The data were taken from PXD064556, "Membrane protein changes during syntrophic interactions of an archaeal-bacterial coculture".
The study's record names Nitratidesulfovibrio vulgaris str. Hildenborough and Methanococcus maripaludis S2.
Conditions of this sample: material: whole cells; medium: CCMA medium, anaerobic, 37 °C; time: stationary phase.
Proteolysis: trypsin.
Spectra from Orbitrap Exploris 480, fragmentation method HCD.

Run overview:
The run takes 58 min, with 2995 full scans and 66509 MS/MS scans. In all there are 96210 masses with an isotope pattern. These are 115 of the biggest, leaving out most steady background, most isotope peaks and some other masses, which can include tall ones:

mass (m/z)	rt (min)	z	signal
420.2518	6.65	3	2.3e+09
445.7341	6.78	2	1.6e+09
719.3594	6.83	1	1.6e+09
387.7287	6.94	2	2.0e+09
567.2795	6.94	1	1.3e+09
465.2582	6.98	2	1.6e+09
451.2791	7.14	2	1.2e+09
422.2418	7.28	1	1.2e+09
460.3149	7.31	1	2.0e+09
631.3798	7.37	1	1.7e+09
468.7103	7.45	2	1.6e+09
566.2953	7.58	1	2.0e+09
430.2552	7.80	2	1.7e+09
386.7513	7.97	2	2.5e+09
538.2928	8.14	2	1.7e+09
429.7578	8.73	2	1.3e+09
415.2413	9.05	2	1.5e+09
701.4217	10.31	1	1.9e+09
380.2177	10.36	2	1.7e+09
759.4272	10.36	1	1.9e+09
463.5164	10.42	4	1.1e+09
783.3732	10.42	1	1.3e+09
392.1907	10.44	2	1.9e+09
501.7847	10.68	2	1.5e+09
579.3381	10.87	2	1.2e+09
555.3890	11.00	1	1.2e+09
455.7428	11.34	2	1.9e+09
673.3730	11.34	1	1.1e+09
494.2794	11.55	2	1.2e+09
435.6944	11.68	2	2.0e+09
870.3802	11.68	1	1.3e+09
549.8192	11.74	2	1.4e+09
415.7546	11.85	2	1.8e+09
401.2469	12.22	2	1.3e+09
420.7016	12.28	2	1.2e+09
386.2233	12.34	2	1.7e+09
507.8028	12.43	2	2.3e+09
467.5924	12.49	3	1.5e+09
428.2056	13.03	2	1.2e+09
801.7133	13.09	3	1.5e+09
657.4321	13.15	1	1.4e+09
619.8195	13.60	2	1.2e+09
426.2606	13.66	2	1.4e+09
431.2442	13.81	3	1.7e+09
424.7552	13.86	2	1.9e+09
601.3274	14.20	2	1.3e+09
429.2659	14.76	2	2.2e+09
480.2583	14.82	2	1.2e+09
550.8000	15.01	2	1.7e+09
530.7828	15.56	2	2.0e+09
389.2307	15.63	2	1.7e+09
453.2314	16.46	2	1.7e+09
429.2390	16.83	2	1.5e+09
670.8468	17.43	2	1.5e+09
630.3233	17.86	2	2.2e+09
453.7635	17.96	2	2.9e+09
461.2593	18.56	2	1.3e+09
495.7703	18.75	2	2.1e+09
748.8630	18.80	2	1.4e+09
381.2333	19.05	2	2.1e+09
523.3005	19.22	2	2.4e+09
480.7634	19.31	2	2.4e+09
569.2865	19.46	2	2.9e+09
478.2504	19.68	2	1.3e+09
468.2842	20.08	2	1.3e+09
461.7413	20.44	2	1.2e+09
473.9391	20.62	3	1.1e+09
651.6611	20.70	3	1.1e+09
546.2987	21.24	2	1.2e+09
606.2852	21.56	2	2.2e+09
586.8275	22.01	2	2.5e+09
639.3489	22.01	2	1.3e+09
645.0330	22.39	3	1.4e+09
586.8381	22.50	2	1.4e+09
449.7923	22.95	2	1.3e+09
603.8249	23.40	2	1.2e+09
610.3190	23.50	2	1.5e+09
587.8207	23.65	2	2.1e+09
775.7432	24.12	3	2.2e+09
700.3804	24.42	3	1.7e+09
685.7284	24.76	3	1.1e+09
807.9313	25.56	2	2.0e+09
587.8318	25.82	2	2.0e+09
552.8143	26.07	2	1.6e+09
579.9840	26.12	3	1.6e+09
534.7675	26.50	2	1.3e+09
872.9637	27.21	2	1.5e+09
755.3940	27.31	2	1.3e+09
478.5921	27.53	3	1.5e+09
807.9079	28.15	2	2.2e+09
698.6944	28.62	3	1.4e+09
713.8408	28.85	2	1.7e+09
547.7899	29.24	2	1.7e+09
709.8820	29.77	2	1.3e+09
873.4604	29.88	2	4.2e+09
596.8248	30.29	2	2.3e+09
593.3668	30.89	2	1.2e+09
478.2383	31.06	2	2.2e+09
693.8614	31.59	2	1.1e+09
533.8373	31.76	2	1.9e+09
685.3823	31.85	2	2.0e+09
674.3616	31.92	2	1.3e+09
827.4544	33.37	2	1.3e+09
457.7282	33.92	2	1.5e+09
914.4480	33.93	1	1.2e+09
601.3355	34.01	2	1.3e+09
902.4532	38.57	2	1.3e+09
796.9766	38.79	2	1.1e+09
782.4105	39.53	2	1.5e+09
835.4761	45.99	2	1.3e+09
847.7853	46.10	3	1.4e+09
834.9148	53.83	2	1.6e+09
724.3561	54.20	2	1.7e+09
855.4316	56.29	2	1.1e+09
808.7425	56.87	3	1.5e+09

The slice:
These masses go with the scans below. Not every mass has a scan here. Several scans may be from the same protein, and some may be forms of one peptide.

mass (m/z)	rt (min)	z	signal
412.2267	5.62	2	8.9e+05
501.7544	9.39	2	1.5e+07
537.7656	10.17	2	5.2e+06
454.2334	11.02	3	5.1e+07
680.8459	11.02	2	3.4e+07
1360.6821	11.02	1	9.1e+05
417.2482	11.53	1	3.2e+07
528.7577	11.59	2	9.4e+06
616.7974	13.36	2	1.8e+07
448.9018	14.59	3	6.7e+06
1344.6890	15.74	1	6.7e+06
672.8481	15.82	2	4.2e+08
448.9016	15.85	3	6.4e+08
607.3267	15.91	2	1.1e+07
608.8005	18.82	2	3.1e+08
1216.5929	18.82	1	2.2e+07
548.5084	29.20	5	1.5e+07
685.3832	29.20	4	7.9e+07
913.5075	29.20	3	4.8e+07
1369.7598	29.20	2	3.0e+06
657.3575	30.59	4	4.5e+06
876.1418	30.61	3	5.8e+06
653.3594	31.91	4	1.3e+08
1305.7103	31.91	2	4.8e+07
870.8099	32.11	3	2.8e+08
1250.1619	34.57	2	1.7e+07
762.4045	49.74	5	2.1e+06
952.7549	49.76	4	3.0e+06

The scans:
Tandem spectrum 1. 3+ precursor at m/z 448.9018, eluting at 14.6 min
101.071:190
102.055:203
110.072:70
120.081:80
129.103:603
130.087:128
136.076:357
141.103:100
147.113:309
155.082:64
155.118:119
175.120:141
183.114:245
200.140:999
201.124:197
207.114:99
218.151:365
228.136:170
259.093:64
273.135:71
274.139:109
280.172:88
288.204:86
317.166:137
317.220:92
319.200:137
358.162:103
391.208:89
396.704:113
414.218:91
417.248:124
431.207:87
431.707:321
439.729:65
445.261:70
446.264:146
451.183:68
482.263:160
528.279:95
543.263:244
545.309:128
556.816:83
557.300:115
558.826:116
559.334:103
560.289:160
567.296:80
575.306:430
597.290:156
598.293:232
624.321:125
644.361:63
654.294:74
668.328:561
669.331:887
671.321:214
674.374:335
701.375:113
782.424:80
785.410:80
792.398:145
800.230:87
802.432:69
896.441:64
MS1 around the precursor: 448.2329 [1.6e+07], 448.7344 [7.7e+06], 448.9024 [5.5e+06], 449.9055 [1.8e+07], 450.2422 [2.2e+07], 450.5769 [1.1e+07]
Suggested sequence: KMGPEQVEEVAK (almost certain, 99%)
From: F420-dependent methylenetetrahydromethanopterin dehydrogenase (mtd, Q6M099, Methanococcus maripaludis)
Interpreted peaks:
101.07: imm(Q)
102.06: imm(E)
129.10: y1-H2O
130.09: y1-NH3
147.11: y1
200.14: y2-H2O
201.12: y2-NH3
218.15: y2
317.17: b3
317.22: y3
358.16: internal VEE
414.22: b4
446.26: y4
543.26: b5
557.30: y5-H2O
575.31: y5
654.29: b6-NH3
671.32: b6
674.37: y6
785.41: y7-NH3
802.43: y7

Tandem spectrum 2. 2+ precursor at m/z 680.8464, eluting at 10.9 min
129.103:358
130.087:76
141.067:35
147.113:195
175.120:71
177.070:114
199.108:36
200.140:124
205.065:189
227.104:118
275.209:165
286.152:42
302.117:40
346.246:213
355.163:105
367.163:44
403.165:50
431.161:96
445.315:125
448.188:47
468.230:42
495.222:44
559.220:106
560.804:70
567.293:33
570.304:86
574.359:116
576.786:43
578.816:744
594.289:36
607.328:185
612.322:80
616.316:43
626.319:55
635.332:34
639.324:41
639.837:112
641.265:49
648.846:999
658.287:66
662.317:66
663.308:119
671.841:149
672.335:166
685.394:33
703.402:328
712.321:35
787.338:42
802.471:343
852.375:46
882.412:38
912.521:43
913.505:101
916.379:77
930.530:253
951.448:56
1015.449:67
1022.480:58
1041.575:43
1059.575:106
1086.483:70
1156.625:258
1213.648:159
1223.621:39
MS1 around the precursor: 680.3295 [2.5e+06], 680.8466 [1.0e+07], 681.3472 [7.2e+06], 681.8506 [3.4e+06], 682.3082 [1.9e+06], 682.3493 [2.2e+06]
Suggested sequence: M(ox)GPEQVEEVAKK (almost certain, 99%)
From: F420-dependent methylenetetrahydromethanopterin dehydrogenase (mtd, Q6M099, Methanococcus maripaludis)
Interpreted peaks:
129.10: y1-H2O
130.09: y1-NH3
141.07: b2-CH4SO
147.11: y1
177.07: a2
199.11: internal PE-CO
200.14: internal AK
205.07: b2
227.10: internal PE
275.21: y2
302.12: b3
346.25: y3
355.16: internal PEQ
367.16: b4-CH4SO
403.17: a4
431.16: b4
445.32: y4
495.22: b5-CH4SO
559.22: b5
570.30: y10-NH3^2+
574.36: y5
578.82: y10^2+
594.29: b6-CH4SO
607.33: y11^2+
641.27: b6-NH3
648.85: p-CH4SO^2+
658.29: b6
671.84: p-H2O^2+
672.34: p-NH3^2+
685.39: y6-H2O
703.40: y6
712.32: internal PEQVEE
787.34: b7
802.47: y7
852.38: b8-CH4SO
912.52: y8-H2O
913.51: y8-NH3
916.38: b8
930.53: y8
951.45: b9-CH4SO
1015.45: b9
1022.48: b10-CH4SO
1059.58: y9
1086.48: b10
1156.63: y10
1213.65: y11

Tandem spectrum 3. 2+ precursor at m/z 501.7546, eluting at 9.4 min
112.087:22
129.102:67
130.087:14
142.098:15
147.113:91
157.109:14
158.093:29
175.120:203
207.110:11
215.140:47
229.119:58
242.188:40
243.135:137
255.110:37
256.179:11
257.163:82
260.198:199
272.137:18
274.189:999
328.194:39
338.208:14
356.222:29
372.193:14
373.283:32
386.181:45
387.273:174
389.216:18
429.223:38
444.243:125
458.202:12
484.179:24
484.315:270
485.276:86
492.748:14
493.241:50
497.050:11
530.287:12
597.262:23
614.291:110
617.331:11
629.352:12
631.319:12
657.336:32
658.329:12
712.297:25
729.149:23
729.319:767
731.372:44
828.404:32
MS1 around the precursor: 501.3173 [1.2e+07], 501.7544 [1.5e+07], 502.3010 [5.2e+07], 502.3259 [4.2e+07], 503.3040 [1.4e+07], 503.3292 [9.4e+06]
Suggested sequence: DRNDIDVR (almost certain, 99%)
From: F420-dependent methylenetetrahydromethanopterin dehydrogenase (mtd, Q6M099, Methanococcus maripaludis)
Interpreted peaks:
112.09: imm(R-NH3)
157.11: y1-H2O
158.09: y1-NH3
175.12: y1
229.12: internal DI
255.11: b2-NH3
256.18: y2-H2O
257.16: y2-NH3
272.14: b2
274.19: y2
372.19: y3-NH3
386.18: b3
389.22: y3
444.24: y7^2+
484.18: b4-NH3
485.28: y4-NH3
492.75: p-H2O^2+
493.24: p-NH3^2+
597.26: b5-NH3
614.29: b5
617.33: y5
712.30: b6-NH3
729.32: b6
731.37: y6

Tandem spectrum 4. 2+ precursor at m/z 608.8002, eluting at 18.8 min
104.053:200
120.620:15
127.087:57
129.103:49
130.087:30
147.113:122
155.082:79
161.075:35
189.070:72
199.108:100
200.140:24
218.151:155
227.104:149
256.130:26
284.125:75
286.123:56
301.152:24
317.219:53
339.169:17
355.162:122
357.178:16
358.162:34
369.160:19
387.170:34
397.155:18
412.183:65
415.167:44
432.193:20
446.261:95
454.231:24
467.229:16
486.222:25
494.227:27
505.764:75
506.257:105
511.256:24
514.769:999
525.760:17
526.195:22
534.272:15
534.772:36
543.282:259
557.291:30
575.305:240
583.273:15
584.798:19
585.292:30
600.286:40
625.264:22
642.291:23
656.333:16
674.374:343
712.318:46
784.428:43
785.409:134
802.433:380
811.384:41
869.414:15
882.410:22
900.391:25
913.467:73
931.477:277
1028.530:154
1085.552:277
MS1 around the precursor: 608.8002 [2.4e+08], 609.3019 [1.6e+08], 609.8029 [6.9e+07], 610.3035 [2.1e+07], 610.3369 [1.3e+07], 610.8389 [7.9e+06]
Compared with scan 1, the neutral mass is about 128.10 Da lighter. The peaks in common include scan 1's y1, y2, y3, y4, y5, y6 and y7. Moved by the same mass: scan 1's b3 to 189.07 (b2 here), b4 to 286.12 (b3 here), b5 to 415.17 (b4 here).
Suggested sequence: MGPEQVEEVAK (almost certain, 99%)
From: F420-dependent methylenetetrahydromethanopterin dehydrogenase (mtd, Q6M099, Methanococcus maripaludis)
Interpreted peaks:
104.05: imm(M)
127.09: internal GP-CO
129.10: y1-H2O
130.09: y1-NH3
147.11: y1
155.08: internal GP
161.08: a2
189.07: b2
199.11: internal PE-CO
200.14: y2-H2O
218.15: y2
227.10: internal PE
284.13: internal GPE
286.12: b3
317.22: y3
339.17: internal EQV-H2O
355.16: internal PEQ
357.18: internal EQV
358.16: internal VEE
387.17: a4
397.16: b4-H2O
412.18: internal GPEQ
415.17: b4
446.26: y4
454.23: internal PEQV
486.22: internal EQVE
505.76: y9-H2O^2+
506.26: y9-NH3^2+
514.77: y9^2+
526.20: b5-NH3
534.27: y10-H2O^2+
543.28: y10^2+
557.29: y5-H2O
575.31: y5
583.27: internal PEQVE
600.29: p-NH3^2+
625.26: b6-NH3
642.29: b6
674.37: y6
712.32: internal PEQVEE
784.43: y7-H2O
785.41: y7-NH3
802.43: y7
913.47: y8-H2O
931.48: y8
1028.53: y9
1085.55: y10

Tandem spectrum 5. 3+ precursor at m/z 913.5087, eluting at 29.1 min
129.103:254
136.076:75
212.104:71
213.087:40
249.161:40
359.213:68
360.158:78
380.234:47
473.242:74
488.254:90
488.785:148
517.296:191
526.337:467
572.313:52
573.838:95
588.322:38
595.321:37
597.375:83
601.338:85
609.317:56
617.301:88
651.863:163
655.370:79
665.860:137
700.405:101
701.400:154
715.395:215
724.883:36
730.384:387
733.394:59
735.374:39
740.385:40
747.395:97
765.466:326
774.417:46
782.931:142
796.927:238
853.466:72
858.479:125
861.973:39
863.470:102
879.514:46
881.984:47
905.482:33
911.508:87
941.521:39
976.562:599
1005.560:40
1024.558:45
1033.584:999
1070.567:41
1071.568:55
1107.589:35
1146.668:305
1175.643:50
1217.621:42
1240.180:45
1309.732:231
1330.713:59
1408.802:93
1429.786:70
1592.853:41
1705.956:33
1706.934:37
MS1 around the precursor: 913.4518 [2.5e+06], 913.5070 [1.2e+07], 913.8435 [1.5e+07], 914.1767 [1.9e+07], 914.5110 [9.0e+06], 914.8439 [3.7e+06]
Suggested sequence: KMVEEIKPDFIVYIGPNPAAPGPKK (almost certain, 99%)
From: F420-dependent methylenetetrahydromethanopterin dehydrogenase (mtd, Q6M099, Methanococcus maripaludis)
Interpreted peaks:
129.10: y1-H2O
136.08: imm(Y)
212.10: internal PN
213.09: internal PD
359.21: b3
360.16: internal MVE
380.23: internal PGPK
473.24: internal PDFI
488.25: b4
488.79: y10^2+
517.30: y11^2+
526.34: y5
572.31: internal PDFIV
573.84: y12^2+
597.38: y6
609.32: b10^2+
617.30: b5
655.37: y13^2+
665.86: b11^2+
715.40: b12^2+
730.38: b6
735.37: internal PDFIVY
765.47: y8
796.93: b13^2+
853.47: b14^2+
858.48: b7
879.51: y9
881.98: b15^2+
976.56: y10
1033.58: y11
1070.57: b9
1071.57: b19^2+
1146.67: y12
1217.62: b10
1240.18: y23^2+
1309.73: y13
1330.71: b11
1408.80: y14
1429.79: b12
1592.85: b13

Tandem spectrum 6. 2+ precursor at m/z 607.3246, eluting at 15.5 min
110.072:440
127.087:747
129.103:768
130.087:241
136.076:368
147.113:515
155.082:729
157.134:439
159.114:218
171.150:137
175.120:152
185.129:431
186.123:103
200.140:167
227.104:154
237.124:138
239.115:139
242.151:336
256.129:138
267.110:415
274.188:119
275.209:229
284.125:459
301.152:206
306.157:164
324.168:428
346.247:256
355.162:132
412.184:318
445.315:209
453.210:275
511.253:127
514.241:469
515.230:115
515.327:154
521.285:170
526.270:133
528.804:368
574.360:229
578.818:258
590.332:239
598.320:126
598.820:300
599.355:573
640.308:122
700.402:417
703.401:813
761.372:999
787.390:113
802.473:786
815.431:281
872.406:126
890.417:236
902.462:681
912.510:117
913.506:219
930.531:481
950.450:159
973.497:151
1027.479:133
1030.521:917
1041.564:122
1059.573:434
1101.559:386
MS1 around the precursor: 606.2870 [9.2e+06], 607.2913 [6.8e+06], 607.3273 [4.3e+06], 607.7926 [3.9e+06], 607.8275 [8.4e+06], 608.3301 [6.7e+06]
Relative to scan 2, the neutral mass is about 147.04 Da lighter. Shared peaks include that scan's y3, y4, y5, y6, y7, y8, y9 and y10^2+. Shifted by that mass: scan 2's b4 to 284.13 (b3 here), b5 to 412.18 (b4 here), b6 to 511.25 (b5 here).
Suggested sequence: GPEQVEEVAKK (almost certain, 99%)
From: F420-dependent methylenetetrahydromethanopterin dehydrogenase (mtd, Q6M099, Methanococcus maripaludis)
Interpreted peaks:
127.09: a2
129.10: y1-H2O
130.09: y1-NH3
147.11: y1
155.08: b2
256.13: a3
275.21: y2
284.13: b3
346.25: y3
355.16: internal PEQ
412.18: b4
445.32: y4
511.25: b5
521.29: y9-H2O^2+
574.36: y5
578.82: y10^2+
598.32: p-H2O^2+
598.82: p-NH3^2+
703.40: y6
802.47: y7
912.51: y8-H2O
913.51: y8-NH3
930.53: y8
1041.56: y9-H2O
1059.57: y9

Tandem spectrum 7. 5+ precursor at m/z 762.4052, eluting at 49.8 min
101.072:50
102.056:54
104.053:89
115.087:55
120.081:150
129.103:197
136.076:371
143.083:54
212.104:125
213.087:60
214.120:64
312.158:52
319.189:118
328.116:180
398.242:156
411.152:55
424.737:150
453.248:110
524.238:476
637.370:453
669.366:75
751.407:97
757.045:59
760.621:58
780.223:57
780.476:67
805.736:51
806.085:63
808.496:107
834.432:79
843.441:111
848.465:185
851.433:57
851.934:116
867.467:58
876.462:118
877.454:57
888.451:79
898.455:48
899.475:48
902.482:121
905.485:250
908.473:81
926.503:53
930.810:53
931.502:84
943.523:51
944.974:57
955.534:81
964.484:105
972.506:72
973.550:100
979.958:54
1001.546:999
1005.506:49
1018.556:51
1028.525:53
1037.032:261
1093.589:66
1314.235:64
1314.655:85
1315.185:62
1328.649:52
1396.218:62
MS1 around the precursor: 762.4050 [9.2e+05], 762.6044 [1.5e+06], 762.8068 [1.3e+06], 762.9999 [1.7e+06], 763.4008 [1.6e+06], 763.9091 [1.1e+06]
Suggested sequence: MGPEQVEEVAKKMVEEIKPDFIVYIGPNPAAPGPK (highly likely, 90%)
From: F420-dependent methylenetetrahydromethanopterin dehydrogenase (mtd, Q6M099, Methanococcus maripaludis)
Interpreted peaks:
101.07: imm(Q)
102.06: imm(E)
104.05: imm(M)
115.09: internal AA-CO
120.08: imm(F)
129.10: y1-H2O
136.08: imm(Y)
143.08: internal AA
212.10: internal PN
213.09: internal PD
319.19: y7^2+
398.24: y4
424.74: y9^2+
453.25: y10^2+
637.37: y7
751.41: y8
805.74: b21^3+
843.44: b22^3+
848.47: y9
876.46: b23^3+
888.45: y10-NH3
905.49: y10
930.81: b24^3+
964.48: b17^2+
1001.55: y11-NH3
1018.56: y11
1028.53: b18^2+

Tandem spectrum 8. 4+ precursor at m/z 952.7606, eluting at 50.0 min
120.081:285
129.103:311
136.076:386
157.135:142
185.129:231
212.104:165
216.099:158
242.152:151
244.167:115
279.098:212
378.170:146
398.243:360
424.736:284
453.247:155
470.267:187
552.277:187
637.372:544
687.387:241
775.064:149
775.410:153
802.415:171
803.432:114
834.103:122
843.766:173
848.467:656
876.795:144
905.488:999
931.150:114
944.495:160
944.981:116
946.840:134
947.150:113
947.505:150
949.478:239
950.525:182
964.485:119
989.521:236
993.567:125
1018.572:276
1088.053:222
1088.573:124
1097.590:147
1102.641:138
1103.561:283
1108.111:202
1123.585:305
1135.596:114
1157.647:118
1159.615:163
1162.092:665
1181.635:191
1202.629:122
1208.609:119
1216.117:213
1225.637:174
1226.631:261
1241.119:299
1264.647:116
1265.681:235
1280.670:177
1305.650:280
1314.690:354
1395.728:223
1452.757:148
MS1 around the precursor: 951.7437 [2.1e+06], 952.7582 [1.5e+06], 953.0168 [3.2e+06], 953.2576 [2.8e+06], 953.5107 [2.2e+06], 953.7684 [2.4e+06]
Same neutral mass as scan 7, at another charge and at about the same time. Shared peaks include scan 7's b17^2+, y4, y7, y9, y9^2+, y10, y10^2+ and y11.
Suggested sequence: MGPEQVEEVAKKMVEEIKPDFIVYIGPNPAAPGPK (highly likely, 90%)
From: F420-dependent methylenetetrahydromethanopterin dehydrogenase (mtd, Q6M099, Methanococcus maripaludis)
Interpreted peaks:
120.08: imm(F)
129.10: y1-H2O
136.08: imm(Y)
244.17: y2
398.24: y4
424.74: y9^2+
453.25: y10^2+
637.37: y7
848.47: y9
905.49: y10
964.49: b17^2+
1018.57: y11
1181.64: y12
1264.65: b22^2+
1395.73: b24^2+

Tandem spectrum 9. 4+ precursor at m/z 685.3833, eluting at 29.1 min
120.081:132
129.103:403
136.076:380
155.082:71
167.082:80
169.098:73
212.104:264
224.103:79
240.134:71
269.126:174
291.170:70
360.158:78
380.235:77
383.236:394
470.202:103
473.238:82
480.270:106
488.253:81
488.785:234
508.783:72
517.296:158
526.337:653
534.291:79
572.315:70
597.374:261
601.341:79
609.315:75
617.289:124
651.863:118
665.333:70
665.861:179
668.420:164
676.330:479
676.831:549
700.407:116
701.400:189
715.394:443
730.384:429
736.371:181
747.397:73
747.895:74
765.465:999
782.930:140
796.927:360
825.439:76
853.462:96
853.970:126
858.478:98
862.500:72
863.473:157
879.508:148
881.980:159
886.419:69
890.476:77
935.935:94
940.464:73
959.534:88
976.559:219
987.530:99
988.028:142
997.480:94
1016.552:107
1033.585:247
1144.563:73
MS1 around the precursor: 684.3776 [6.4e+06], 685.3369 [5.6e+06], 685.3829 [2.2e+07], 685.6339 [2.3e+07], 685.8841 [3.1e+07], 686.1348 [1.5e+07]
The same neutral mass as scan 5, at another charge and at about the same time. Recurring here: that scan's y5, y6, y8, y9, y10, y10^2+, y11 and y11^2+.
Suggested sequence: KMVEEIKPDFIVYIGPNPAAPGPKK (almost certain, 99%)
From: F420-dependent methylenetetrahydromethanopterin dehydrogenase (mtd, Q6M099, Methanococcus maripaludis)
Interpreted peaks:
120.08: imm(F)
129.10: y1-H2O
136.08: imm(Y)
155.08: internal GP
169.10: internal PA
212.10: internal PN
240.13: internal PAA
269.13: internal GPN
360.16: internal MVE
383.24: y8^2+
473.24: internal PDFI
480.27: y10-NH3^2+
488.25: b4
488.79: y10^2+
508.78: y11-NH3^2+
517.30: y11^2+
526.34: y5
597.37: y6
609.32: b10^2+
665.86: b11^2+
715.39: b12^2+
730.38: b6
765.47: y8
796.93: b13^2+
853.46: b14^2+
853.97: b14^2+ isotope
858.48: b7
879.51: y9
881.98: b15^2+
959.53: y10-NH3
976.56: y10
987.53: b17^2+
988.03: b17^2+ isotope
1016.55: y11-NH3
1033.59: y11
Probable co-eluting peptide: QPFGGFAMSGVGSK [z=2] - y3 291.17, y6 534.29, y7 665.33, y8 736.37, y10 940.46, y11 997.48

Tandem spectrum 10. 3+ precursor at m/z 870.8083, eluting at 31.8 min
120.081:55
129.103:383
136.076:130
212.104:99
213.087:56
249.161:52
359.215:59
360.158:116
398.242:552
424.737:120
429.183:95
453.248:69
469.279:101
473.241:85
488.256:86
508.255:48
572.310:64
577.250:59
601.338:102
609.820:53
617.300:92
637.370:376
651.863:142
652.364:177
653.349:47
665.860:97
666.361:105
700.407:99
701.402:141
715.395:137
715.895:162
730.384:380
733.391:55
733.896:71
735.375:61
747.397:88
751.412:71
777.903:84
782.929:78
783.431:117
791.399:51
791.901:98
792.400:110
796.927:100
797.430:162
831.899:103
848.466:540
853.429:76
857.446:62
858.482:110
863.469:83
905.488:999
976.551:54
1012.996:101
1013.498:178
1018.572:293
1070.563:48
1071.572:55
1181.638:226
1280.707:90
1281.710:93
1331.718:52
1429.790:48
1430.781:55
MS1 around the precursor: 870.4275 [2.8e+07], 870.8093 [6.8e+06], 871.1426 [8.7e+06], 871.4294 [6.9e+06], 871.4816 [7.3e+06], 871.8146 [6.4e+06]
Relative to scan 9, this peptide measures about 128.10 Da lighter. Shared peaks include scan 9's b4, b6, b7, b11^2+, b12^2+ and b13^2+. Shifted by that mass: scan 9's y5 to 398.24 (y4 here), y6 to 469.28 (y5 here), y8 to 637.37 (y7 here), y9 to 751.41 (y8 here), y10 to 848.47 (y9 here).
Suggested sequence: KMVEEIKPDFIVYIGPNPAAPGPK (almost certain, 99%)
From: F420-dependent methylenetetrahydromethanopterin dehydrogenase (mtd, Q6M099, Methanococcus maripaludis)
Interpreted peaks:
120.08: imm(F)
129.10: y1-H2O
136.08: imm(Y)
212.10: internal PN
213.09: internal PD
359.22: b3
360.16: internal MVE
398.24: y4
424.74: y9^2+
453.25: y10^2+
469.28: y5
473.24: internal PDFI
488.26: b4
572.31: internal PDFIV
617.30: b5
637.37: y7
665.86: b11^2+
666.36: b11^2+ isotope
715.40: b12^2+
715.90: b12^2+ isotope
730.38: b6
735.38: internal PDFIVY
751.41: y8
796.93: b13^2+
797.43: b13^2+ isotope
848.47: y9
858.48: b7
905.49: y10
1018.57: y11
1070.56: b9
1071.57: b19^2+
1181.64: y12
1280.71: y13
1281.71: y13 isotope
1429.79: b12

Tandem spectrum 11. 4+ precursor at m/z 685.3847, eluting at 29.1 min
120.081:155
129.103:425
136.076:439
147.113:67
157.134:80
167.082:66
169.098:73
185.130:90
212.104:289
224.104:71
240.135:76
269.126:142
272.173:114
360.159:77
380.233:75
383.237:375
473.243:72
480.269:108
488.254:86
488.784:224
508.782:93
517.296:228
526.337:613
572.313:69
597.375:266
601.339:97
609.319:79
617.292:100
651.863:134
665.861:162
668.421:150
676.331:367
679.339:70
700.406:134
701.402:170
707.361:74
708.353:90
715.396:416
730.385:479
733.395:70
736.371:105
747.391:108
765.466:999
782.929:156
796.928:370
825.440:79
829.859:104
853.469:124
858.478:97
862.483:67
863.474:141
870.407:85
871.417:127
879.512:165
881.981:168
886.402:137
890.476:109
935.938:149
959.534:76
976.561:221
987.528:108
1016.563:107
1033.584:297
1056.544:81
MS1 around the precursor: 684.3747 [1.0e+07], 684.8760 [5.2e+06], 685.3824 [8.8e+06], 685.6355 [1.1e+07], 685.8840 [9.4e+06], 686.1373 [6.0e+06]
Same neutral mass as scan 5, in a different charge state and at about the same time. Recurring here: scan 5's y5, y6, y8, y9, y10, y10^2+, y11 and y11^2+.
Suggested sequence: KMVEEIKPDFIVYIGPNPAAPGPKK (almost certain, 99%)
From: F420-dependent methylenetetrahydromethanopterin dehydrogenase (mtd, Q6M099, Methanococcus maripaludis)
Interpreted peaks:
120.08: imm(F)
129.10: y1-H2O
136.08: imm(Y)
147.11: y1
169.10: internal PA
212.10: internal PN
240.14: internal PAA
269.13: internal GPN
360.16: internal MVE
380.23: internal PGPK
383.24: y8^2+
473.24: internal PDFI
480.27: y10-NH3^2+
488.25: b4
488.78: y10^2+
508.78: y11-NH3^2+
517.30: y11^2+
526.34: y5
572.31: internal PDFIV
597.38: y6
609.32: b10^2+
665.86: b11^2+
715.40: b12^2+
730.39: b6
765.47: y8
796.93: b13^2+
853.47: b14^2+
858.48: b7
862.48: y9-NH3
879.51: y9
881.98: b15^2+
959.53: y10-NH3
976.56: y10
987.53: b17^2+
1016.56: y11-NH3
1033.58: y11

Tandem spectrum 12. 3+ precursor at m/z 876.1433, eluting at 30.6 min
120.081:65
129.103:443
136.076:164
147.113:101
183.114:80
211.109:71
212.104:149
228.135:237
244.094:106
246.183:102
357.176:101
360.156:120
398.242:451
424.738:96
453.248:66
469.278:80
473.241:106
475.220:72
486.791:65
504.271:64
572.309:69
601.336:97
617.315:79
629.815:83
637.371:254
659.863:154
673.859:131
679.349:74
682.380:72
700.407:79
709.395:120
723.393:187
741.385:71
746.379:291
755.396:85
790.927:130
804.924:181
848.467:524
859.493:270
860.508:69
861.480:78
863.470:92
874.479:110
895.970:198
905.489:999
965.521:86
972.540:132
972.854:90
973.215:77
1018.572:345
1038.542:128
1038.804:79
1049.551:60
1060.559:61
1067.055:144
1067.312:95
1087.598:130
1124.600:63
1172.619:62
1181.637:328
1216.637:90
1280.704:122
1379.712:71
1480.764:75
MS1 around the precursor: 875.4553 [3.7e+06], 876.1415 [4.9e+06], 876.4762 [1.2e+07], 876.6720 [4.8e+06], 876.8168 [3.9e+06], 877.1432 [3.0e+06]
Compared with scan 10, the neutral mass is about 16.01 Da heavier. Recurring here: that scan's y7, y9, y9^2+, y10, y10^2+, y11, y12 and y13. Moved by the same mass, divided by the ion's charge: that scan's b6 to 746.38, b7 to 874.48, b11^2+ to 673.86, b12^2+ to 723.39, b13^2+ to 804.92.
Suggested sequence: KM(ox)VEEIKPDFIVYIGPNPAAPGPK (almost certain, 99%)
From: F420-dependent methylenetetrahydromethanopterin dehydrogenase (mtd, Q6M099, Methanococcus maripaludis)
Interpreted peaks:
120.08: imm(F)
129.10: y1-H2O
136.08: imm(Y)
147.11: y1
212.10: internal PN
360.16: internal PDF
398.24: y4
424.74: y9^2+
453.25: y10^2+
469.28: y5
473.24: internal PDFI
572.31: internal PDFIV
617.32: b10^2+
637.37: y7
673.86: b11^2+
682.38: b6-CH4SO
723.39: b12^2+
746.38: b6
804.92: b13^2+
848.47: y9
874.48: b7
905.49: y10
1018.57: y11
1181.64: y12
1280.70: y13

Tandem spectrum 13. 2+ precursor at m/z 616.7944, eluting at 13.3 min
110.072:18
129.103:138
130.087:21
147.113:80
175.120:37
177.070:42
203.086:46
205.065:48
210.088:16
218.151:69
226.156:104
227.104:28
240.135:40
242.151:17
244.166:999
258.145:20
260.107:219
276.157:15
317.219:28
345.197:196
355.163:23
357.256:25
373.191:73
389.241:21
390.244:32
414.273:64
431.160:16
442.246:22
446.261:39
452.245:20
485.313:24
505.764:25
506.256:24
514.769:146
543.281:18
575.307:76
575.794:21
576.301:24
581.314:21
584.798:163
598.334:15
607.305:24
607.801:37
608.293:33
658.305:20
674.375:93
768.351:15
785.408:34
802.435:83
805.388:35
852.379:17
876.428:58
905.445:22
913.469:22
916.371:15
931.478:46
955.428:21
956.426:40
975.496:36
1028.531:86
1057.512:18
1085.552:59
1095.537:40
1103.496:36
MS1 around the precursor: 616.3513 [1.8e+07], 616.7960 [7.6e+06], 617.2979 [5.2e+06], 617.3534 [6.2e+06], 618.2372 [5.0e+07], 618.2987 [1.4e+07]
Against scan 4, the neutral mass is about 15.99 Da heavier. Recurring here: that scan's y5, y6, y7, y8, y9, y9^2+, y10 and y10^2+. Shifted by that mass: that scan's b2 to 205.07, b4 to 431.16.
Suggested sequence: M(ox)GPEQVEEVAK (highly likely, 90%)
From: F420-dependent methylenetetrahydromethanopterin dehydrogenase (mtd, Q6M099, Methanococcus maripaludis)
Interpreted peaks:
129.10: y1-H2O
130.09: y1-NH3
147.11: y1
177.07: a2
205.07: b2
218.15: y2
317.22: y3
355.16: internal PEQ
431.16: b4
446.26: y4
505.76: y9-H2O^2+
506.26: y9-NH3^2+
514.77: y9^2+
543.28: y10^2+
575.31: y5
584.80: p-CH4SO^2+
674.38: y6
785.41: y7-NH3
802.44: y7
852.38: b8-CH4SO
913.47: y8-H2O
916.37: b8
931.48: y8
1028.53: y9
1085.55: y10

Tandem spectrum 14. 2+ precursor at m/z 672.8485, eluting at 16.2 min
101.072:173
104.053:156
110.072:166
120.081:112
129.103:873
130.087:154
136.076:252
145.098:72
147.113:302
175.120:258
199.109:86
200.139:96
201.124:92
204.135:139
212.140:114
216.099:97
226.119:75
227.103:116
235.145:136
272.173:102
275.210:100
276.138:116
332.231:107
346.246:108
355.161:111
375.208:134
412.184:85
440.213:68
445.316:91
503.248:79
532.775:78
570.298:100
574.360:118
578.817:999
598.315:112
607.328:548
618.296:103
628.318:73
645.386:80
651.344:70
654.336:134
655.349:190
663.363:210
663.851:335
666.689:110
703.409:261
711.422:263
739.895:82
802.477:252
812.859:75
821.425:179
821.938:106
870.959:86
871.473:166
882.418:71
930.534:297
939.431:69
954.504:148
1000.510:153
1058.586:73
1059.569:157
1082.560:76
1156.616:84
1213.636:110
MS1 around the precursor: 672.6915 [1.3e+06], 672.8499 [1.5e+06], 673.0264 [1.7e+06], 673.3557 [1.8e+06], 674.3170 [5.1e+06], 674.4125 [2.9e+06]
Relative to scan 2, the neutral mass is about 16.00 Da lighter. Recurring here: scan 2's y6, y7, y8, y9, y10, y10^2+, y11 and y11^2+.
Suggested sequence: MGPEQVEEVAKK (almost certain, 99%)
From: F420-dependent methylenetetrahydromethanopterin dehydrogenase (mtd, Q6M099, Methanococcus maripaludis)
Interpreted peaks:
101.07: imm(Q)
104.05: imm(M)
129.10: y1-H2O
130.09: y1-NH3
147.11: y1
199.11: internal PE-CO
200.14: internal AK
227.10: internal PE
275.21: y2
346.25: y3
355.16: internal PEQ
412.18: internal GPEQ
445.32: y4
570.30: y10-NH3^2+
574.36: y5
578.82: y10^2+
598.32: y11-H2O^2+
607.33: y11^2+
663.85: p-H2O^2+
703.41: y6
802.48: y7
930.53: y8
1059.57: y9
1156.62: y10
1213.64: y11

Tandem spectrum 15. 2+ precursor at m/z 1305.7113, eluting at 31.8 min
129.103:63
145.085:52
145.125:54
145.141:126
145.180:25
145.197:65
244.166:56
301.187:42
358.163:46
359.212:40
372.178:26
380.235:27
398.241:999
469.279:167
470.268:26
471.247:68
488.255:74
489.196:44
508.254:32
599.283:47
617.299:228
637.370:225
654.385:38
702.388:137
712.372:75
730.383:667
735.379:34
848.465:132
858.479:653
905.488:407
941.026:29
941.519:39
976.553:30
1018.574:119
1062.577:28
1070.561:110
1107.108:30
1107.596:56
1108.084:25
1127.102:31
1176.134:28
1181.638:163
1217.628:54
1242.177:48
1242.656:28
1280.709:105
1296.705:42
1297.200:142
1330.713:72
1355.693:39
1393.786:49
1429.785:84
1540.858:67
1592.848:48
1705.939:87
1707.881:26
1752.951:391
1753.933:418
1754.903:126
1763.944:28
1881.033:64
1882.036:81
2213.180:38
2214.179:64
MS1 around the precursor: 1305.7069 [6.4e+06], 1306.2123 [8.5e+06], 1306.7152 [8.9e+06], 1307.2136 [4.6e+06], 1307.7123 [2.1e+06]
Same neutral mass as scan 10, at another charge and at about the same time. Shared peaks include scan 10's y4, y5, y7, y9, y10, y11, y12 and y13.
Suggested sequence: KMVEEIKPDFIVYIGPNPAAPGPK (almost certain, 99%)
From: F420-dependent methylenetetrahydromethanopterin dehydrogenase (mtd, Q6M099, Methanococcus maripaludis)
Interpreted peaks:
129.10: y1-H2O
244.17: y2
301.19: y3
358.16: internal VEE
359.21: b3
372.18: internal EEI
398.24: y4
469.28: y5
471.25: internal VEEI
488.26: b4
599.28: b5-H2O
617.30: b5
637.37: y7
702.39: a6
712.37: b6-H2O
730.38: b6
735.38: internal PDFIVY
848.47: y9
858.48: b7
905.49: y10
941.03: y18^2+
1018.57: y11
1062.58: b19-H2O^2+
1070.56: b9
1176.13: y22^2+
1181.64: y12
1217.63: b10
1280.71: y13
1296.71: p-H2O^2+
1297.20: p-NH3^2+
1330.71: b11
1393.79: y14
1429.79: b12
1540.86: y15
1592.85: b13
1705.94: b14
1752.95: y17
1881.03: y18
1882.04: y18 isotope
2213.18: b20
2214.18: b20 isotope

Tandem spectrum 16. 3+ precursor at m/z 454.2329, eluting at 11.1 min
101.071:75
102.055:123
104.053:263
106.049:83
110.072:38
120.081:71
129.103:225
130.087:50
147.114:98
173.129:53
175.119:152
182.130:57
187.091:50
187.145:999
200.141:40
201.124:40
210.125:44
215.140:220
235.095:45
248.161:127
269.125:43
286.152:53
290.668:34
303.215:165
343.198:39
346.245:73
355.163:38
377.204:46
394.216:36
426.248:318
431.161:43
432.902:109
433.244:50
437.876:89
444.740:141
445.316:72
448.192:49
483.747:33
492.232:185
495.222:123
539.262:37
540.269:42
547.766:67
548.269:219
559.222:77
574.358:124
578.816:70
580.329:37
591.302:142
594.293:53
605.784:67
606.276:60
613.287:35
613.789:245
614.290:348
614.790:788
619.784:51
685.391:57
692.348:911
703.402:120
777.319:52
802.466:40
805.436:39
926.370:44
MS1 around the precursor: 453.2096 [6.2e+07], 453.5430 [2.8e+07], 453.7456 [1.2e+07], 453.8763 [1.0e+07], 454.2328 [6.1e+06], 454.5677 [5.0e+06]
Same neutral mass as scan 2, in a different charge state and at about the same time. Recurring here: that scan's b5, y1, y3, y4, y5, y6, y7 and y10^2+.
Suggested sequence: M(ox)GPEQVEEVAKK (highly likely, 90%)
From: F420-dependent methylenetetrahydromethanopterin dehydrogenase (mtd, Q6M099, Methanococcus maripaludis)
Interpreted peaks:
101.07: imm(Q)
102.06: imm(E)
104.05: imm(M)
129.10: y1-H2O
130.09: y1-NH3
147.11: y1
343.20: y6-H2O^2+
346.25: y3
431.16: b4
432.90: p-CH4SO^3+
445.32: y4
495.22: b5-CH4SO
559.22: b5
574.36: y5
578.82: y10^2+
594.29: b6-CH4SO
685.39: y6-H2O
703.40: y6
802.47: y7

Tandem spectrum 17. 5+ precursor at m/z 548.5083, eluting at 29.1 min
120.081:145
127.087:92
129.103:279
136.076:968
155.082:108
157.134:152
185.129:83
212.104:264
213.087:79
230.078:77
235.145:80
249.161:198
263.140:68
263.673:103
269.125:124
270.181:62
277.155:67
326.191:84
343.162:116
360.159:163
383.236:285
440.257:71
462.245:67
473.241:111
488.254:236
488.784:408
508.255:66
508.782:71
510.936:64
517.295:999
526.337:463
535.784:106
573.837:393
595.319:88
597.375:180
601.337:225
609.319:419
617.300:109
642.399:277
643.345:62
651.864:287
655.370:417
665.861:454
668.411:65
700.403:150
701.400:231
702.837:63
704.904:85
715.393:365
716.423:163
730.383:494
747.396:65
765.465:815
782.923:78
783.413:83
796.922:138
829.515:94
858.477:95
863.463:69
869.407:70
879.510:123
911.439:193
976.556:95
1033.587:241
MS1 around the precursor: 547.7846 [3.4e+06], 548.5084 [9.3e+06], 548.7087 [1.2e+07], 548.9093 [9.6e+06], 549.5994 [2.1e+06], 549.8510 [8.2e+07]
Same neutral mass as scan 5, in a different charge state and at about the same time. Recurring here: scan 5's y8, y9, y10, y10^2+, y11, y11^2+, y12^2+ and y13^2+.
Suggested sequence: KMVEEIKPDFIVYIGPNPAAPGPKK (almost certain, 99%)
From: F420-dependent methylenetetrahydromethanopterin dehydrogenase (mtd, Q6M099, Methanococcus maripaludis)
Interpreted peaks:
120.08: imm(F)
127.09: internal GP-CO
129.10: y1-H2O
136.08: imm(Y)
155.08: internal GP
212.10: internal PN
213.09: internal PD
235.15: internal VY-CO
249.16: internal YI-CO
263.14: internal VY
263.67: y5^2+
269.13: internal GPN
277.16: internal YI
326.19: y10^3+
360.16: internal MVE
383.24: y8^2+
440.26: y9^2+
473.24: internal PDFI
488.25: b4
488.78: y10^2+
508.78: y11-NH3^2+
517.30: y11^2+
526.34: y5
535.78: b9^2+
573.84: y12^2+
597.38: y6
609.32: b10^2+
617.30: b5
655.37: y13^2+
665.86: b11^2+
668.41: y7
704.90: y14^2+
715.39: b12^2+
730.38: b6
765.47: y8
796.92: b13^2+
858.48: b7
879.51: y9
976.56: y10
1033.59: y11

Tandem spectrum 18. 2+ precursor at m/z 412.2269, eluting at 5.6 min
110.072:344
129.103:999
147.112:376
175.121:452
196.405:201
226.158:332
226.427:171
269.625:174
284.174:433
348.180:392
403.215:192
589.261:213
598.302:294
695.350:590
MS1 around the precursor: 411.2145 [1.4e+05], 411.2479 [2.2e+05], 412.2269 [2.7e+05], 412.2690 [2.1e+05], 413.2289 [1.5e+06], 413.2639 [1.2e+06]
Suggested sequence: KPHAGEGK (more likely than not, 75%)
From: a variant or close relative of F420-dependent methylenetetrahydromethanopterin dehydrogenase (mtd, Q6M099, Methanococcus maripaludis), if the peptide is right
Interpreted peaks:
110.07: imm(H)
129.10: y1-H2O
147.11: y1
226.16: b2
348.18: y7^2+
403.22: p-H2O^2+
598.30: y6
695.35: y7

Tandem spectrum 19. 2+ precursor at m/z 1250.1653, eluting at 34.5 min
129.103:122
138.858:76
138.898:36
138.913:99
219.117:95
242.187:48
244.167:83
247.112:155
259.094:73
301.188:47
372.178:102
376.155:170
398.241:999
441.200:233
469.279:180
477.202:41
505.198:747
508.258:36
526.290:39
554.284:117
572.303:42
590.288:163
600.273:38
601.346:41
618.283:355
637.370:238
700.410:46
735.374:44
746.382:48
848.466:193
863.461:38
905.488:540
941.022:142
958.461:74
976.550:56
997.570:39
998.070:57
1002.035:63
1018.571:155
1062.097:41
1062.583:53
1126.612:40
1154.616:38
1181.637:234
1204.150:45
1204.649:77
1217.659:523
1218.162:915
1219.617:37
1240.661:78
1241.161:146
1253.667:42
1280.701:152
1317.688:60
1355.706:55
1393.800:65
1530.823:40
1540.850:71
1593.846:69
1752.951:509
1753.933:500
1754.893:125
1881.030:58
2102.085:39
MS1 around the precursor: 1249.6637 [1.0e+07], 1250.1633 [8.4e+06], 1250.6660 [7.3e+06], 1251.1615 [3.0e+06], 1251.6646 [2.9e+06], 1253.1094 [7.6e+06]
Suggested sequence: M(ox)VEEIKPDFIVYIGPNPAAPGPK as its M+1 isotope (almost certain, 99%)
From: F420-dependent methylenetetrahydromethanopterin dehydrogenase (mtd, Q6M099, Methanococcus maripaludis)
Interpreted peaks:
129.10: y1-H2O
219.12: a2
242.19: internal IK
244.17: y2
247.11: b2
259.09: internal EE
301.19: y3
372.18: internal EEI
376.16: b3
398.24: y4
441.20: b4-CH4SO
469.28: y5
477.20: a4
505.20: b4
554.28: b5-CH4SO
590.29: a5
600.27: b5-H2O
618.28: b5
637.37: y7
735.37: internal PDFIVY
746.38: b6
848.47: y9
905.49: y10
941.02: y18^2+
958.46: b8
997.57: y19^2+
998.07: y19^2+ isotope
1018.57: y11
1126.61: y21^2+
1154.62: b10-CH4SO
1181.64: y12
1217.66: p-CH4SO^2+
1218.16: p-CH4SO^2+ isotope
1240.66: p-H2O^2+
1241.16: p-H2O^2+ isotope
1280.70: y13
1317.69: b11
1393.80: y14
1540.85: y15
1752.95: y17
1881.03: y18

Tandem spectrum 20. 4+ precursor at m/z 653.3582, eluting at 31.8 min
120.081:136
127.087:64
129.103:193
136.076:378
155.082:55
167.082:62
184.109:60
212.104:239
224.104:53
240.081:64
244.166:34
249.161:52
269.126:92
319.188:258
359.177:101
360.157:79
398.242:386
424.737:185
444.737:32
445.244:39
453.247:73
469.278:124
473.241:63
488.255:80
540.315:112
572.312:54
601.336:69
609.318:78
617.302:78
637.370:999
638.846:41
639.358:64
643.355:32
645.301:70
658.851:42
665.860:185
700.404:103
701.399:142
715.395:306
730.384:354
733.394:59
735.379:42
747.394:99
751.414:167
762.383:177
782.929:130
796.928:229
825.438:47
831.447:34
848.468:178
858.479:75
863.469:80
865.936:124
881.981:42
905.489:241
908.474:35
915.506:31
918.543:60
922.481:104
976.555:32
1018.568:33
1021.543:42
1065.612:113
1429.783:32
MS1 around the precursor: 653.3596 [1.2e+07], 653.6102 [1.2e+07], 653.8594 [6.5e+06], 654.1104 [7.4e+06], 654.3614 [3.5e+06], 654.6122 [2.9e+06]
The same neutral mass as scan 10, at another charge and at about the same time. Recurring here: scan 10's y5, y7, y8, y9, y9^2+, y10, y10^2+ and y11.
Suggested sequence: KMVEEIKPDFIVYIGPNPAAPGPK (almost certain, 99%)
From: F420-dependent methylenetetrahydromethanopterin dehydrogenase (mtd, Q6M099, Methanococcus maripaludis)
Interpreted peaks:
120.08: imm(F)
127.09: internal GP-CO
129.10: y1-H2O
136.08: imm(Y)
155.08: internal GP
184.11: internal PN-CO
212.10: internal PN
244.17: y2
269.13: internal GPN
319.19: y7^2+
360.16: internal PDF
398.24: y4
424.74: y9^2+
444.74: y10-NH3^2+
453.25: y10^2+
469.28: y5
473.24: internal PDFI
488.26: b4
540.32: y6
572.31: internal PDFIV
609.32: b10^2+
617.30: b5
637.37: y7
665.86: b11^2+
715.40: b12^2+
730.38: b6
735.38: internal PDFIVY
751.41: y8
796.93: b13^2+
831.45: y9-NH3
848.47: y9
858.48: b7
881.98: b15^2+
905.49: y10
1018.57: y11
1429.78: b12

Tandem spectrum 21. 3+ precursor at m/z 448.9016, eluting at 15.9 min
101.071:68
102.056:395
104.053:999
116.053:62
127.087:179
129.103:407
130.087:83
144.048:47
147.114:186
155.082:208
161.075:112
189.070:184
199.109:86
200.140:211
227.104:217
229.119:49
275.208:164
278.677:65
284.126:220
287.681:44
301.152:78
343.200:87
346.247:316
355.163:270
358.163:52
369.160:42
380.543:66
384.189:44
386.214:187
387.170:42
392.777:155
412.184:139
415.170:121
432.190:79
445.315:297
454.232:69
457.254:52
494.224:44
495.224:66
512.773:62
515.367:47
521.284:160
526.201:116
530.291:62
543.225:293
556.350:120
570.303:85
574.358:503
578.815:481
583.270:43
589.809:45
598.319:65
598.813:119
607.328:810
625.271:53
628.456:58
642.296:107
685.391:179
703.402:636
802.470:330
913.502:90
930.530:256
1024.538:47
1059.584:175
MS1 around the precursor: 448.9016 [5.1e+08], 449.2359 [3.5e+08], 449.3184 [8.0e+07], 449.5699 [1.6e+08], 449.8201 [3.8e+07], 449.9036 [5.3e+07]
Same neutral mass as scan 14, in a different charge state and at about the same time. Shared peaks include that scan's y4, y5, y6, y7, y8, y9, y10^2+ and y11^2+.
Suggested sequence: MGPEQVEEVAKK (almost certain, 99%)
From: F420-dependent methylenetetrahydromethanopterin dehydrogenase (mtd, Q6M099, Methanococcus maripaludis)
Interpreted peaks:
101.07: imm(Q)
102.06: imm(E)
104.05: imm(M)
127.09: internal GP-CO
129.10: y1-H2O
130.09: y1-NH3
147.11: y1
155.08: internal GP
161.08: a2
189.07: b2
199.11: internal PE-CO
200.14: internal AK
227.10: internal PE
229.12: internal VE
275.21: y2
278.68: y5-H2O^2+
284.13: internal GPE
287.68: y5^2+
343.20: y6-H2O^2+
346.25: y3
355.16: internal PEQ
358.16: internal VEE
386.21: y10^3+
387.17: a4
412.18: internal GPEQ
415.17: b4
445.32: y4
454.23: internal PEQV
457.25: y8-NH3^2+
521.28: y9-H2O^2+
526.20: b5-NH3
530.29: y9^2+
543.23: b5
556.35: y5-H2O
570.30: y10-NH3^2+
574.36: y5
578.82: y10^2+
598.32: y11-H2O^2+
598.81: y11-NH3^2+
607.33: y11^2+
625.27: b6-NH3
642.30: b6
685.39: y6-H2O
703.40: y6
802.47: y7
913.50: y8-NH3
930.53: y8
1059.58: y9

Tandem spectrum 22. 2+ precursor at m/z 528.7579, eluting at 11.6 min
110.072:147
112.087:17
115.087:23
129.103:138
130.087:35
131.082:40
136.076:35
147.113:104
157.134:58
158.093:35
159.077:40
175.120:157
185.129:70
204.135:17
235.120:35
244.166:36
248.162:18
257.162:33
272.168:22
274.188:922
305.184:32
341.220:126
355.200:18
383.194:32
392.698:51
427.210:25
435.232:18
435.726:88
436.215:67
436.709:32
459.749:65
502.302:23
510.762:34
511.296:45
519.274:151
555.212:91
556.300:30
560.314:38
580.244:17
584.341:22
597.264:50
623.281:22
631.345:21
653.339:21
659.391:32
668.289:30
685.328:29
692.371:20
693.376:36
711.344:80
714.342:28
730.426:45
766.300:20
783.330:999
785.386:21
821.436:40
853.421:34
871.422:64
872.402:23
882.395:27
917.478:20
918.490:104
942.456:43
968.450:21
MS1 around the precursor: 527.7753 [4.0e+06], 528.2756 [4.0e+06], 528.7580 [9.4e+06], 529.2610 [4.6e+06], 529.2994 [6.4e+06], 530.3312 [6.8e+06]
Against scan 3, the neutral mass is about 54.01 Da heavier. The peaks in common include scan 3's y1 and y2. Shifted by that mass: scan 3's b6 to 783.33 (b7 here).
Suggested sequence: ADRN(-nh3)DIDVR (more likely than not, 70%)
From: F420-dependent methylenetetrahydromethanopterin dehydrogenase (mtd, Q6M099, Methanococcus maripaludis), if the peptide is right
Interpreted peaks:
112.09: imm(R-NH3)
158.09: y1-NH3
159.08: a2
175.12: y1
257.16: y2-NH3
274.19: y2
427.21: y7-NH3^2+
435.73: y7^2+
502.30: y4
555.21: b5
714.34: y6
766.30: b7-NH3
783.33: b7
853.42: y7-NH3
882.40: b8
968.45: y8-NH3

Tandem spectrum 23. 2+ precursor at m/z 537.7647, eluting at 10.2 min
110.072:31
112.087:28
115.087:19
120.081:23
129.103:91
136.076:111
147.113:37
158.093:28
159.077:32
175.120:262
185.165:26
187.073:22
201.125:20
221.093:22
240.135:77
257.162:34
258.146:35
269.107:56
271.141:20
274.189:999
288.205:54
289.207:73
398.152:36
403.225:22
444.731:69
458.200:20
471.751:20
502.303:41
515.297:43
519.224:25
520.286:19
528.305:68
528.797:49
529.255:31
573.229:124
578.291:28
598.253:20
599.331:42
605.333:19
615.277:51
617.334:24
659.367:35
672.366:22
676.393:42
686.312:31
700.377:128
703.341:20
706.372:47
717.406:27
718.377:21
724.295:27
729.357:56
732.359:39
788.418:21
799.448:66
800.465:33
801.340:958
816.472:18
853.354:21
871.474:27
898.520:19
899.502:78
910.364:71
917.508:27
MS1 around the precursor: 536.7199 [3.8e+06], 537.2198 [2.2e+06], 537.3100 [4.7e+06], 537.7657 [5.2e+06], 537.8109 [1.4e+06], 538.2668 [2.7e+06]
Relative to scan 3, the neutral mass is about 72.02 Da heavier. Recurring here: scan 3's y1, y2 and y5. Moved by the same mass: scan 3's b3 to 458.20 (b4 here), b5 to 686.31 (b6 here), b6 to 801.34 (b7 here).
Suggested sequence: ADRN(deam)DIDVR (almost certain, 99%)
From: F420-dependent methylenetetrahydromethanopterin dehydrogenase (mtd, Q6M099, Methanococcus maripaludis)
Interpreted peaks:
112.09: imm(R-NH3)
158.09: y1-NH3
159.08: a2
175.12: y1
187.07: b2
221.09: b4-NH3^2+
257.16: y2-NH3
274.19: y2
444.73: y7^2+
458.20: b4
502.30: y4
529.26: p-NH3^2+
573.23: b5
617.33: y5
686.31: b6
732.36: y6
801.34: b7

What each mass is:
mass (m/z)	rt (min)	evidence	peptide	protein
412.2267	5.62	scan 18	KPHAGEGK (uncertain)	a variant or close relative of mtd, if the peptide is right
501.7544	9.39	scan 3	DRNDIDVR	mtd
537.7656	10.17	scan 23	ADRN(deam)DIDVR	mtd
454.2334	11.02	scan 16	M(ox)GPEQVEEVAKK	mtd
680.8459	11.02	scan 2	M(ox)GPEQVEEVAKK	mtd
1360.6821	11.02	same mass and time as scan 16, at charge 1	M(ox)GPEQVEEVAKK	mtd
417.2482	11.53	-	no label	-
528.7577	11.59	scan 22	ADRN(-nh3)DIDVR (uncertain)	mtd, if the peptide is right
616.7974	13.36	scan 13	M(ox)GPEQVEEVAK	mtd
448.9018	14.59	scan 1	KMGPEQVEEVAK	mtd
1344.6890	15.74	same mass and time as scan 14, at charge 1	MGPEQVEEVAKK	mtd
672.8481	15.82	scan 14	MGPEQVEEVAKK	mtd
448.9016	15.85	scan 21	MGPEQVEEVAKK	mtd
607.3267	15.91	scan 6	GPEQVEEVAKK	mtd
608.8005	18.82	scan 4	MGPEQVEEVAK	mtd
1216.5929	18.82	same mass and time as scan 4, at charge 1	MGPEQVEEVAK	mtd
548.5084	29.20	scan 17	KMVEEIKPDFIVYIGPNPAAPGPKK	mtd
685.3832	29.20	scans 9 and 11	KMVEEIKPDFIVYIGPNPAAPGPKK	mtd
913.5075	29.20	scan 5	KMVEEIKPDFIVYIGPNPAAPGPKK	mtd
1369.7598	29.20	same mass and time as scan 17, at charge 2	KMVEEIKPDFIVYIGPNPAAPGPKK	mtd
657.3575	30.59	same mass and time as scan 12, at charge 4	KM(ox)VEEIKPDFIVYIGPNPAAPGPK	mtd
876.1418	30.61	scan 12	KM(ox)VEEIKPDFIVYIGPNPAAPGPK	mtd
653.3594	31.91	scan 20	KMVEEIKPDFIVYIGPNPAAPGPK	mtd
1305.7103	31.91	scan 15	KMVEEIKPDFIVYIGPNPAAPGPK	mtd
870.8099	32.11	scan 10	KMVEEIKPDFIVYIGPNPAAPGPK	mtd
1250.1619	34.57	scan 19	M(ox)VEEIKPDFIVYIGPNPAAPGPK as its M+1 isotope	mtd
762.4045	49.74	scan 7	MGPEQVEEVAKKMVEEIKPDFIVYIGPNPAAPGPK	mtd
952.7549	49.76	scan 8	MGPEQVEEVAKKMVEEIKPDFIVYIGPNPAAPGPK	mtd

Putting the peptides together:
- Scans 1, 2, 3, 4, 5, 6, 7, 8, 9, 10, 11, 12, 13, 14, 15, 16, 17, 19, 20, 21 and 23: 10 peptides of F420-dependent methylenetetrahydromethanopterin dehydrogenase (mtd, Q6M099, Methanococcus maripaludis). These scans cover residues 27-35 and 42-78 of its 277 residues. Scans 18 and 22 may belong here too.